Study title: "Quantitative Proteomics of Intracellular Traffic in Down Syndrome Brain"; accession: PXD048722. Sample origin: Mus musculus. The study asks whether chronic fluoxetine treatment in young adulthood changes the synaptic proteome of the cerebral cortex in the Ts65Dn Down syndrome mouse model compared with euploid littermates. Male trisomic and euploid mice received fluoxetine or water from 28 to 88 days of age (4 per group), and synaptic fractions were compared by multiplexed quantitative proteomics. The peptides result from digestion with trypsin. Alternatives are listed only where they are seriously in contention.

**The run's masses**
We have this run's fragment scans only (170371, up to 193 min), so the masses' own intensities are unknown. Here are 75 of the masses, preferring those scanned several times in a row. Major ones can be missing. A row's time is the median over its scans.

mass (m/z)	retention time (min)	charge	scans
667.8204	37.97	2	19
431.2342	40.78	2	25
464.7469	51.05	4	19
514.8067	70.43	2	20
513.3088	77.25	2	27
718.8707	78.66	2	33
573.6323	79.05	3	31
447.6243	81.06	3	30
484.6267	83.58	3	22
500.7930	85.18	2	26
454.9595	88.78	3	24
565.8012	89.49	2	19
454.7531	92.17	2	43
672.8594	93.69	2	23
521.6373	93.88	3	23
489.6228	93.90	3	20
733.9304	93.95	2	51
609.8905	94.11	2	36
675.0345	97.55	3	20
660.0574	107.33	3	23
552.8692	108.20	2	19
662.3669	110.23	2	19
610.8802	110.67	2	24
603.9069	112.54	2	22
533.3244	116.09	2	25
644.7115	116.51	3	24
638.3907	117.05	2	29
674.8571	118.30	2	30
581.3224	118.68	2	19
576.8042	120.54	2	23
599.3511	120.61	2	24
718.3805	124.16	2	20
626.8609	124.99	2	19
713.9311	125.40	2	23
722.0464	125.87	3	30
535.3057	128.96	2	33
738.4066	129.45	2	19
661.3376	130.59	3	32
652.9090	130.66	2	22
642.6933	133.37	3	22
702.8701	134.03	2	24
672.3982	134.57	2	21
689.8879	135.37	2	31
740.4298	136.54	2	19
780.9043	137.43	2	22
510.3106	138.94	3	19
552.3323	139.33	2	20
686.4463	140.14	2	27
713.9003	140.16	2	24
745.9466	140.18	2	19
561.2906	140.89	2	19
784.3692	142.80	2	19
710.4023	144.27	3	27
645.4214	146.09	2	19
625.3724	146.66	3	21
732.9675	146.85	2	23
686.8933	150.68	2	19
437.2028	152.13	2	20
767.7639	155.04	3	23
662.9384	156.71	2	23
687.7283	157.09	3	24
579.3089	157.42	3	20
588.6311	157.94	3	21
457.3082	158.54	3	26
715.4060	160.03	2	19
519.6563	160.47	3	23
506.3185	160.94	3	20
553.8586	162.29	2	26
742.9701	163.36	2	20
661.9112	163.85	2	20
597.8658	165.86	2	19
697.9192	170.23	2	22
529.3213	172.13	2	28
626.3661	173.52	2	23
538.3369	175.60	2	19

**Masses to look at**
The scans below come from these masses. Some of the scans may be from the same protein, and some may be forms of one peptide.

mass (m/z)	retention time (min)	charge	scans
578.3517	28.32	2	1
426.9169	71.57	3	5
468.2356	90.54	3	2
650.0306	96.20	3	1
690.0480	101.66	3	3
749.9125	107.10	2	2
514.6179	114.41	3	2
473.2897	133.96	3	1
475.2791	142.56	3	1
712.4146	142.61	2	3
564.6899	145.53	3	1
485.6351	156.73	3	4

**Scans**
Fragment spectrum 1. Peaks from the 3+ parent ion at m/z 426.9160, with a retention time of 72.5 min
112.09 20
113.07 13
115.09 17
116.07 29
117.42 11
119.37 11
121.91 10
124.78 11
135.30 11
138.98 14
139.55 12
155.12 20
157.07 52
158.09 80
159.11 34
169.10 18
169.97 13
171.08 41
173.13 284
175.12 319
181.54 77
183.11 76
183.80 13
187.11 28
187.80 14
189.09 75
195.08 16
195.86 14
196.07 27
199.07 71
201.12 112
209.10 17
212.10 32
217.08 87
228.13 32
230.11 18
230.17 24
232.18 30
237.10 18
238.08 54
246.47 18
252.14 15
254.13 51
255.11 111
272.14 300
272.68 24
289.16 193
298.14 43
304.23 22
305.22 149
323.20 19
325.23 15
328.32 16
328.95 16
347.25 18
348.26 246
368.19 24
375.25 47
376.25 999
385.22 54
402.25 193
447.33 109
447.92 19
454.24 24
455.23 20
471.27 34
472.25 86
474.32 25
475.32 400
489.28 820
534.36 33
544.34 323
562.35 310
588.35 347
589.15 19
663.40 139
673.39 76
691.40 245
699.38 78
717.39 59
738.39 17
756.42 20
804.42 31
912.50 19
Putative peptide: [+304.2071]-AVSEVSINR 0.99
Interpreted peaks: 175.12 (y1) | 289.16 (y2) | 402.25 (y3) | 489.28 (y4) | 588.35 (y5) | 717.39 (y6) | 804.42 (y7) | 376.25 (b1) | 475.32 (b2) | 562.35 (b3) | 691.40 (b4) | 158.09 (y1-NH3) | 272.14 (y2-NH3) | 385.22 (y3-NH3) | 471.27 (y4-H2O) | 472.25 (y4-NH3) | 699.38 (y6-H2O) | 544.34 (b3-H2O) | 673.39 (b4-H2O) | 348.26 (a1) | 447.33 (a2) | 534.36 (a3) | 663.40 (a4) | 159.11 (internal-VS-CO) | 169.10 (internal-VS-H2O) | 173.13 (internal-SI-CO) | 183.11 (internal-SI-H2O) | 187.11 (internal-VS) | 189.09 (internal-SE-CO) | 199.07 (internal-SE-H2O) | 201.12 (internal-SI) | 217.08 (internal-SE) | 228.13 (internal-IN) | 112.09 (Imm-R-NH3) | 305.22 (intact tag)

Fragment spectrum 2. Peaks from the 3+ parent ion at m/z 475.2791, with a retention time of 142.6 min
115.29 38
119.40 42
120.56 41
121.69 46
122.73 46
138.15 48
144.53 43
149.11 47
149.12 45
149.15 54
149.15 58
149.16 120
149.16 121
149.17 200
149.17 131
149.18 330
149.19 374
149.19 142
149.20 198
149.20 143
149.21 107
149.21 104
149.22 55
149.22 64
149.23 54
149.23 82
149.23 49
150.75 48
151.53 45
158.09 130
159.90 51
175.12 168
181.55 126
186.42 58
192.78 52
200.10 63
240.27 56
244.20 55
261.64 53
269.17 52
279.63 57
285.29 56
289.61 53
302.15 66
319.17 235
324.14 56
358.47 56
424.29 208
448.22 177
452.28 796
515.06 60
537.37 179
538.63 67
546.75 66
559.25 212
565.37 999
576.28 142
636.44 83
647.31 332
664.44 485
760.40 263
Putative peptide: [+304.2071]-FIVLAQEGSR 0.99
Interpreted peaks: 175.12 (y1) | 319.17 (y3) | 448.22 (y4) | 576.28 (y5) | 647.31 (y6) | 760.40 (y7) | 452.28 (b1) | 565.37 (b2) | 664.44 (b3) | 158.09 (y1-NH3) | 302.15 (y3-NH3) | 559.25 (y5-NH3) | 279.63 (y5-H2O++) | 424.29 (a1) | 537.37 (a2) | 636.44 (a3) | 200.10 (internal-AQ)

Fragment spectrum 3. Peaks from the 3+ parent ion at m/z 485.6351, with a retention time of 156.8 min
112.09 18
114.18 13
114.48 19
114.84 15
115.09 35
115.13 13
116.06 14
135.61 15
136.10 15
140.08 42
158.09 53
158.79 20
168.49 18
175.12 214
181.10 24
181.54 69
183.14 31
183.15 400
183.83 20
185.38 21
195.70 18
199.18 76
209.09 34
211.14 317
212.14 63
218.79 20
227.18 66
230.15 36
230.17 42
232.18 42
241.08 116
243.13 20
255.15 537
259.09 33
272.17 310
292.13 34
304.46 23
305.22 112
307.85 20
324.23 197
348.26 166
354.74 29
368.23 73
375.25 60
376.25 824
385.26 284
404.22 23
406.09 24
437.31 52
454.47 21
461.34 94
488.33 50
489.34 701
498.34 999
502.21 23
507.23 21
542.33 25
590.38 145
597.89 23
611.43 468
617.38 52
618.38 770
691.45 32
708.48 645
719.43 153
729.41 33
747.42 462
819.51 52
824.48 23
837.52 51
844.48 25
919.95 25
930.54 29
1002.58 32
Putative peptide: [+304.2071]-ALEEPLLLPR 0.99
Interpreted peaks: 175.12 (y1) | 272.17 (y2) | 385.26 (y3) | 498.34 (y4) | 611.43 (y5) | 708.48 (y6) | 354.74 (y6++) | 837.52 (y7) | 376.25 (b1) | 489.34 (b2) | 618.38 (b3) | 747.42 (b4) | 844.48 (b5) | 158.09 (y1-NH3) | 255.15 (y2-NH3) | 368.23 (y3-NH3) | 691.45 (y6-NH3) | 819.51 (y7-H2O) | 729.41 (b4-H2O) | 348.26 (a1) | 461.34 (a2) | 590.38 (a3) | 719.43 (a4) | 183.15 (internal-PL-CO) | 199.18 (internal-LL-CO) | 211.14 (internal-PL) | 227.18 (internal-LL) | 241.08 (internal-EE-H2O) | 243.13 (internal-LE) | 259.09 (internal-EE) | 324.23 (internal-PLL) | 437.31 (internal-PLLL) | 112.09 (Imm-R-NH3) | 305.22 (intact tag)

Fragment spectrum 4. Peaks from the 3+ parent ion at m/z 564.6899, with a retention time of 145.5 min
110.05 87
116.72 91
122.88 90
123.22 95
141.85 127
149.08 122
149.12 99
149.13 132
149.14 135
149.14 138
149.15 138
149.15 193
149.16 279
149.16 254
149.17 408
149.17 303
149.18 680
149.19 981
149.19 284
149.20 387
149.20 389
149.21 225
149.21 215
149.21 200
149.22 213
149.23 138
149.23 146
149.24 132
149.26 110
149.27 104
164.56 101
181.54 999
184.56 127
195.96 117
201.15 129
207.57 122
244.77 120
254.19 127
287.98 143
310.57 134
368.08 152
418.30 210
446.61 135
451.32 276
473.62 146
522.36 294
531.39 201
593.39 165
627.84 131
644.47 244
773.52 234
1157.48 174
Putative peptide: [+304.2071]-LLLEPTQAAK[+304.2071] 0.90
Interpreted peaks: 451.32 (y1) | 522.36 (y2) | 593.39 (y3) | 418.30 (b1) | 531.39 (b2) | 644.47 (b3) | 773.52 (b4)

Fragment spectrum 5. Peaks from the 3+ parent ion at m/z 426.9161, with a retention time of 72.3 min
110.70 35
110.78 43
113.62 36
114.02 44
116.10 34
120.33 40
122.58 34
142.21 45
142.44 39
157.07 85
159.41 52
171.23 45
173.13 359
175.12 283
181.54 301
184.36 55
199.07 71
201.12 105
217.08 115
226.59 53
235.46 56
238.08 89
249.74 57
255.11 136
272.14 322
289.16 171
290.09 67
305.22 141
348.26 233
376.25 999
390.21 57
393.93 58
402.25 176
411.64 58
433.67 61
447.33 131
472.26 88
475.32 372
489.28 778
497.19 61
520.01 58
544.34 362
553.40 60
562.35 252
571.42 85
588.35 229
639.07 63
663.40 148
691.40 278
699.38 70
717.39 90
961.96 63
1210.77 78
Same precursor as scan 1 and at about the same time. The peaks in common include scan 1's b3, b4, y1, y2, y3, y4, y5 and y6.
Putative peptide: [+304.2071]-AVSEVSINR 0.99
Interpreted peaks: 175.12 (y1) | 289.16 (y2) | 402.25 (y3) | 489.28 (y4) | 588.35 (y5) | 717.39 (y6) | 376.25 (b1) | 475.32 (b2) | 562.35 (b3) | 691.40 (b4) | 272.14 (y2-NH3) | 472.26 (y4-NH3) | 699.38 (y6-H2O) | 544.34 (b3-H2O) | 348.26 (a1) | 447.33 (a2) | 663.40 (a4) | 173.13 (internal-SI-CO) | 199.07 (internal-SE-H2O) | 201.12 (internal-SI) | 217.08 (internal-SE) | 305.22 (intact tag)

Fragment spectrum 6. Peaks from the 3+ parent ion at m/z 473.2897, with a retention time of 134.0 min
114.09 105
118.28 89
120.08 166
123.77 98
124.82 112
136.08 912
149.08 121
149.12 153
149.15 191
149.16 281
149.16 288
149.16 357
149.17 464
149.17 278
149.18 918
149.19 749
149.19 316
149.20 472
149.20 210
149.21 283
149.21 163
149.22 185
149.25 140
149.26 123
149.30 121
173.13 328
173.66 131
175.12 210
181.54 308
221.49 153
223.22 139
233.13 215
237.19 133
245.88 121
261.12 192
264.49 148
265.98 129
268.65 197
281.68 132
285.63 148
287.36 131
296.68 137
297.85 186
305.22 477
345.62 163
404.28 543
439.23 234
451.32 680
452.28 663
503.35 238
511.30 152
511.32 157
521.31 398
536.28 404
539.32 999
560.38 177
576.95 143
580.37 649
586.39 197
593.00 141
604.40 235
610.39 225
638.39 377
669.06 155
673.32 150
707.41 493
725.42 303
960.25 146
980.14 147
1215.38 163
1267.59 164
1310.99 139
Putative peptide: [+304.2071]-FSVSIEK[+304.2071] 0.98
Interpreted peaks: 451.32 (y1) | 580.37 (y2) | 452.28 (b1) | 539.32 (b2) | 638.39 (b3) | 725.42 (b4) | 281.68 (y2-H2O++) | 521.31 (b2-H2O) | 707.41 (b4-H2O) | 511.32 (a2) | 610.39 (a3) | 120.08 (Imm-F) | 305.22 (intact tag)

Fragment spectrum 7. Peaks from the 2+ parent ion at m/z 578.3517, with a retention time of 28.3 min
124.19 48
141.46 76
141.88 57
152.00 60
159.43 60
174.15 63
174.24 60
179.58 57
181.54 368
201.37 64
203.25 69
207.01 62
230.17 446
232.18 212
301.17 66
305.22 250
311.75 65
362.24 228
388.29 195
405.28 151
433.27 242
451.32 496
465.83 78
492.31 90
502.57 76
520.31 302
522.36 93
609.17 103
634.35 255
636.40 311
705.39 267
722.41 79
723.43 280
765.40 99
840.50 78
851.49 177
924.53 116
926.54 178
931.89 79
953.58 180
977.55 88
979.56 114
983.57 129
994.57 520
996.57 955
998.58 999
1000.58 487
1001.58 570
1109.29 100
Putative peptide: [+304.2071]-GASGGAK[+304.2071] 0.70
Interpreted peaks: 451.32 (y1) | 522.36 (y2) | 636.40 (y4) | 723.43 (y5) | 362.24 (b1) | 433.27 (b2) | 520.31 (b3) | 634.35 (b5) | 705.39 (b6) | 405.28 (a2) | 492.31 (a3) | 305.22 (intact tag)

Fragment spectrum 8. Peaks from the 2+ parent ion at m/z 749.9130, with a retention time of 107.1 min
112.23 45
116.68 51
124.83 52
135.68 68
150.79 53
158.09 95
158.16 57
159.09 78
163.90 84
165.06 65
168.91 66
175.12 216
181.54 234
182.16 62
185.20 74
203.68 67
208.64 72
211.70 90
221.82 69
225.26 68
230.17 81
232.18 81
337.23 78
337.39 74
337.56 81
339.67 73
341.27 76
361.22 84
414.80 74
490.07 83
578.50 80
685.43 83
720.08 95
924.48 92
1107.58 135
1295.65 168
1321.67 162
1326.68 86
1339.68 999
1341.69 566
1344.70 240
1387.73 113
Putative peptide: [+304.2071]-SAWSSTLTVSR 0.90
Interpreted peaks: 175.12 (y1) | 361.22 (y3) | 1107.58 (y10) | 924.48 (b6) | 158.09 (y1-NH3) | 159.09 (Imm-W)

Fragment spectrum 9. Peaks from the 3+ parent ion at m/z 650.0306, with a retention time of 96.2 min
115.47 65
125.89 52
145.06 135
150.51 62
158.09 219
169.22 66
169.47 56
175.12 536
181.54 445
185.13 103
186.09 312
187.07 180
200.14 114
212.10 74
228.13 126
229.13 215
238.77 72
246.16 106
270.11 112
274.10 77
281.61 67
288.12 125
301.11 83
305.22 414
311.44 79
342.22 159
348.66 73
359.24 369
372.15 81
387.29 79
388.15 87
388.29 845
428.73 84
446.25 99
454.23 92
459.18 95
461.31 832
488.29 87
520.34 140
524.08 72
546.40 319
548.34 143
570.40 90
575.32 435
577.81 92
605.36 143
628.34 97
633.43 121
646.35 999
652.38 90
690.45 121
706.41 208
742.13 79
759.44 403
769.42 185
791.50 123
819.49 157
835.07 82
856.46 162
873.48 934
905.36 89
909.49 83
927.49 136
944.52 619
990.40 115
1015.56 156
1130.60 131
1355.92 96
Putative peptide: IK[+304.2071]SGENAANIASELAR 0.99
Interpreted peaks: 175.12 (y1) | 246.16 (y2) | 359.24 (y3) | 488.29 (y4) | 575.32 (y5) | 646.35 (y6) | 759.44 (y7) | 873.48 (y8) | 944.52 (y9) | 1015.56 (y10) | 546.40 (b2) | 633.43 (b3) | 690.45 (b4) | 819.49 (b5) | 158.09 (y1-NH3) | 229.13 (y2-NH3) | 342.22 (y3-NH3) | 628.34 (y6-H2O) | 856.46 (y8-NH3) | 428.73 (y8-NH3++) | 927.49 (y9-NH3) | 909.49 (y15-NH3++) | 791.50 (a5) | 145.06 (internal-SG) | 185.13 (internal-IA) | 186.09 (internal-NA) | 187.07 (internal-GE) | 200.14 (internal-NI-CO) | 228.13 (internal-NI) | 270.11 (internal-ASE-H2O) | 274.10 (internal-SGE) | 288.12 (internal-ASE) | 301.11 (internal-GEN) | 372.15 (internal-GENA) | 388.15 (internal-SGEN) | 520.34 (internal-K[+304.2071]S) | 706.41 (internal-K[+304.2071]SGE) | 305.22 (intact tag)

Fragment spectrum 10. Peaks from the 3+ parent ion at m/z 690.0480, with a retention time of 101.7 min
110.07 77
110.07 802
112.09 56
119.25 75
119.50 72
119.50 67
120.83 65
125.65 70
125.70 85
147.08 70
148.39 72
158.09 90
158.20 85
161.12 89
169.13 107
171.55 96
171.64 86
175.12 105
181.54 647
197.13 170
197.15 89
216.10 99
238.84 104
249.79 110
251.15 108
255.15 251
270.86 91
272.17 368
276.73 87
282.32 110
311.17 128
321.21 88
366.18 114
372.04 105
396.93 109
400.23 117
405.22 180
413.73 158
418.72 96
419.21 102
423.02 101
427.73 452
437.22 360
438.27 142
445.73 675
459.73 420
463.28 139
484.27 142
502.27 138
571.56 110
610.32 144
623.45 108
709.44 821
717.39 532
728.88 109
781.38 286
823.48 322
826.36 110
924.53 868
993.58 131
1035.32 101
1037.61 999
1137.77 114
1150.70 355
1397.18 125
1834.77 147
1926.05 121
Putative peptide: [+304.2071]-GTM[+15.9949]GNHLLTNPVLQPR 0.99
Interpreted peaks: 175.12 (y1) | 272.17 (y2) | 400.23 (y3) | 709.44 (y6) | 823.48 (y7) | 924.53 (y8) | 1037.61 (y9) | 1150.70 (y10) | 463.28 (b2) | 610.32 (b3) | 781.38 (b5) | 459.73 (b6++) | 728.88 (b11++) | 158.09 (y1-NH3) | 255.15 (y2-NH3) | 717.39 (b5-CH4SO) | 169.13 (internal-PV-CO) | 197.13 (internal-PV) | 216.10 (internal-TN) | 251.15 (internal-HL) | 311.17 (internal-NPV) | 438.27 (internal-PVLQ) | 110.07 (Imm-H)

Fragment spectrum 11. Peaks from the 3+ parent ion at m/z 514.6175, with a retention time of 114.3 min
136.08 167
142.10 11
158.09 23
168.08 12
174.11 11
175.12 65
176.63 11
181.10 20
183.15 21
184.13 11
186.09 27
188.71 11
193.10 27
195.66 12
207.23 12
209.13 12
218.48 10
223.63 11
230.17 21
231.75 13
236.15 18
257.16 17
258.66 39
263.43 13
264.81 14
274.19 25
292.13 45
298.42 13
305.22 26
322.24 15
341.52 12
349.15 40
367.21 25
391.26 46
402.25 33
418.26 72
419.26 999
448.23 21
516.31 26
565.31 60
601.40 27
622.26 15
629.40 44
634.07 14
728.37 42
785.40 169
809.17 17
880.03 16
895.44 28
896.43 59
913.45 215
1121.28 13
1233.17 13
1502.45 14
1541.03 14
Putative peptide: [+304.2071]-NPLQGYYQVR 0.99
Interpreted peaks: 175.12 (y1) | 274.19 (y2) | 402.25 (y3) | 565.31 (y4) | 728.37 (y5) | 785.40 (y6) | 913.45 (y7) | 419.26 (b1) | 516.31 (b2) | 629.40 (b3) | 158.09 (y1-NH3) | 257.16 (y2-NH3) | 896.43 (y7-NH3) | 391.26 (a1) | 601.40 (a3) | 186.09 (internal-QG) | 292.13 (internal-YQ) | 349.15 (internal-QGY) | 136.08 (Imm-Y) | 305.22 (intact tag)

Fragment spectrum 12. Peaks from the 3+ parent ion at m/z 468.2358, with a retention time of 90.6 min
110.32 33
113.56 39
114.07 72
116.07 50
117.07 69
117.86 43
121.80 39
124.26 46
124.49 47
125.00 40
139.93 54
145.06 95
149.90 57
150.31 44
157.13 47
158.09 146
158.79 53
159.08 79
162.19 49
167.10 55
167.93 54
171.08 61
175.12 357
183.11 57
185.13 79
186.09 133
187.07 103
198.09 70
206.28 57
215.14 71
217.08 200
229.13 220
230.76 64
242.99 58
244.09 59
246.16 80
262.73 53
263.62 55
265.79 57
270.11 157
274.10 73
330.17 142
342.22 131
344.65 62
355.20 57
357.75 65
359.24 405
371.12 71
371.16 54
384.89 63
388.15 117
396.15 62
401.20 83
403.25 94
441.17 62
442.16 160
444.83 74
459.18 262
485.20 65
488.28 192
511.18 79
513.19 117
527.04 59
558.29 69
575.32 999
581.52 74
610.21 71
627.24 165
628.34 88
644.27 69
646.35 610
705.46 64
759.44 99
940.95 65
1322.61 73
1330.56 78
Against scan 9, the neutral mass is about 545.38 Da lighter. The peaks in common include scan 9's y1, y2, y3, y4, y5, y6 and y7. Shifted by that mass: that scan's b4 to 145.06 (b2 here), b5 to 274.10 (b3 here).
Putative peptide: SGENAANIASELAR 0.99
Interpreted peaks: 175.12 (y1) | 246.16 (y2) | 359.24 (y3) | 488.28 (y4) | 575.32 (y5) | 646.35 (y6) | 759.44 (y7) | 145.06 (b2) | 274.10 (b3) | 388.15 (b4) | 459.18 (b5) | 644.27 (b7) | 158.09 (y1-NH3) | 229.13 (y2-NH3) | 342.22 (y3-NH3) | 558.29 (y5-NH3) | 628.34 (y6-H2O) | 371.12 (b4-NH3) | 441.17 (b5-H2O) | 442.16 (b5-NH3) | 513.19 (b6-NH3) | 627.24 (b7-NH3) | 117.07 (a2) | 157.13 (internal-IA-CO) | 159.08 (internal-AS) | 185.13 (internal-IA) | 186.09 (internal-NA) | 187.07 (internal-GE) | 217.08 (internal-SE) | 244.09 (internal-EN) | 330.17 (internal-SEL) | 401.20 (internal-IASE)

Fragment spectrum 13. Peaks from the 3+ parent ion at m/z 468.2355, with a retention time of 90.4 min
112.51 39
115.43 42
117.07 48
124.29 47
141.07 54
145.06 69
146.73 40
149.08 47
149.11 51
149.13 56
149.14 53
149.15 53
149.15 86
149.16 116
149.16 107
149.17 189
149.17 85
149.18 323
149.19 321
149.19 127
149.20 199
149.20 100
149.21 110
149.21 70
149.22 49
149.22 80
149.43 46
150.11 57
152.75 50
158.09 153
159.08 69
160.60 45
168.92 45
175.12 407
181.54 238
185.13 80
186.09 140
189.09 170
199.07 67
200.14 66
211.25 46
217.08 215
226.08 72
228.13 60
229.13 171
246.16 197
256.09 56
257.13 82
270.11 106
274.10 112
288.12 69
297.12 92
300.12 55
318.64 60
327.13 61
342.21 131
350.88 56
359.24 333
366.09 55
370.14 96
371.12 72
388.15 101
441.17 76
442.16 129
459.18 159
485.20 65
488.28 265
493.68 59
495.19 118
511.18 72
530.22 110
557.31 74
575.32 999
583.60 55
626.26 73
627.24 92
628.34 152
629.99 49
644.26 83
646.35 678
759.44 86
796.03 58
The same precursor as scan 12 and at about the same time. The peaks in common include scan 12's b7, y1, y2, y3, y4, y5, y6 and y7.
Putative peptide: SGENAANIASELAR 0.99
Interpreted peaks: 175.12 (y1) | 246.16 (y2) | 359.24 (y3) | 488.28 (y4) | 575.32 (y5) | 646.35 (y6) | 759.44 (y7) | 145.06 (b2) | 274.10 (b3) | 388.15 (b4) | 459.18 (b5) | 530.22 (b6) | 644.26 (b7) | 158.09 (y1-NH3) | 229.13 (y2-NH3) | 342.21 (y3-NH3) | 557.31 (y5-H2O) | 628.34 (y6-H2O) | 256.09 (b3-H2O) | 370.14 (b4-H2O) | 371.12 (b4-NH3) | 441.17 (b5-H2O) | 442.16 (b5-NH3) | 626.26 (b7-H2O) | 627.24 (b7-NH3) | 117.07 (a2) | 141.07 (internal-AS-H2O) | 159.08 (internal-AS) | 185.13 (internal-IA) | 186.09 (internal-NA) | 189.09 (internal-SE-CO) | 199.07 (internal-SE-H2O) | 200.14 (internal-NI-CO) | 217.08 (internal-SE) | 228.13 (internal-NI) | 257.13 (internal-NAA) | 270.11 (internal-ASE-H2O) | 288.12 (internal-ASE)

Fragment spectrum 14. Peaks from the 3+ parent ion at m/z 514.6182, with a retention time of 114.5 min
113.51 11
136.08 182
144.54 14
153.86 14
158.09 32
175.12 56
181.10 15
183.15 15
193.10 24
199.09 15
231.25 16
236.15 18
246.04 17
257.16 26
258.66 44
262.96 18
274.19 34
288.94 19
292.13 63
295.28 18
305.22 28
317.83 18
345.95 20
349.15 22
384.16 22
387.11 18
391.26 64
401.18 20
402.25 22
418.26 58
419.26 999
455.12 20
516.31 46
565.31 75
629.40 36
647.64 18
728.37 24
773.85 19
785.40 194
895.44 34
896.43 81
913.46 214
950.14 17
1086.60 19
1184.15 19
The same precursor as scan 11 and at about the same time. Recurring here: that scan's b3, y1, y2, y3, y4, y5, y6 and y7.
Putative peptide: [+304.2071]-NPLQGYYQVR 0.99
Interpreted peaks: 175.12 (y1) | 274.19 (y2) | 402.25 (y3) | 565.31 (y4) | 728.37 (y5) | 785.40 (y6) | 913.46 (y7) | 419.26 (b1) | 516.31 (b2) | 629.40 (b3) | 158.09 (y1-NH3) | 257.16 (y2-NH3) | 896.43 (y7-NH3) | 391.26 (a1) | 292.13 (internal-YQ) | 349.15 (internal-QGY) | 384.16 (internal-GYY) | 136.08 (Imm-Y) | 305.22 (intact tag)

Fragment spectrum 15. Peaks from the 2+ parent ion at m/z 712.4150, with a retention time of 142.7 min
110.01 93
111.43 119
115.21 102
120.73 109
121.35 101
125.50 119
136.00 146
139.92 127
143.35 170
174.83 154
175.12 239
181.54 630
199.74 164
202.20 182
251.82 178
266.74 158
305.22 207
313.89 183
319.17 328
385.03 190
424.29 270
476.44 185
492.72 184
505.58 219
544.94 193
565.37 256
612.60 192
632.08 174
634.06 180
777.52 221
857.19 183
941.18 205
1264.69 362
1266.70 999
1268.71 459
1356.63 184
The same neutral mass as scan 2, in a different charge state and at about the same time. Shared peaks include scan 2's b2, y1 and y3.
Putative peptide: [+304.2071]-FIVLAQEGSR 0.90
Interpreted peaks: 175.12 (y1) | 319.17 (y3) | 565.37 (b2) | 777.52 (b4) | 424.29 (a1) | 305.22 (intact tag)

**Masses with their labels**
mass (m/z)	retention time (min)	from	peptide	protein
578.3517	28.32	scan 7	[+304.2071]-GASGGAK[+304.2071] (uncertain)	Adgrl1, if the peptide is right
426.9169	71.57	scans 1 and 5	[+304.2071]-AVSEVSINR	Dlgap1
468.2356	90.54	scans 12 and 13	SGENAANIASELAR	Adgrl1
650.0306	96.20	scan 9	IK[+304.2071]SGENAANIASELAR	Adgrl1
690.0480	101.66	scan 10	[+304.2071]-GTM[+15.9949]GNHLLTNPVLQPR	Adgrl1
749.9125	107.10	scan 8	[+304.2071]-SAWSSTLTVSR	Dlgap1
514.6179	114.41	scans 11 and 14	[+304.2071]-NPLQGYYQVR	Adgrl1
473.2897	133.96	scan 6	[+304.2071]-FSVSIEK[+304.2071]	Mylk
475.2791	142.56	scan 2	[+304.2071]-FIVLAQEGSR	Mylk
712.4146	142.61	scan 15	[+304.2071]-FIVLAQEGSR	Mylk
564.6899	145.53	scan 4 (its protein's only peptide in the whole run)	[+304.2071]-LLLEPTQAAK[+304.2071]	Mdn1 (rests on one peptide)
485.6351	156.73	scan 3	[+304.2071]-ALEEPLLLPR	Adgrl1

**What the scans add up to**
- Scans 1, 5 and 8: 2 peptides of Disks large-associated protein 1 (Dlgap1, Q9D415). These scans cover residues 283-293 and 416-424 of its 992 residues.
- Scans 2, 6 and 15: 2 peptides of Myosin light chain kinase, smooth muscle (Mylk, Q6PDN3). These scans cover residues 1165-1181 of its 1941 residues.
- Scans 3, 9, 10, 11, 12, 13 and 14: 5 peptides of Adhesion G protein-coupled receptor L1 (Adgrl1, Q80TR1). These scans cover residues 539-554, 1173-1188, 1331-1340 and 1427-1436 of its 1466 residues. Scan 7 may belong here too.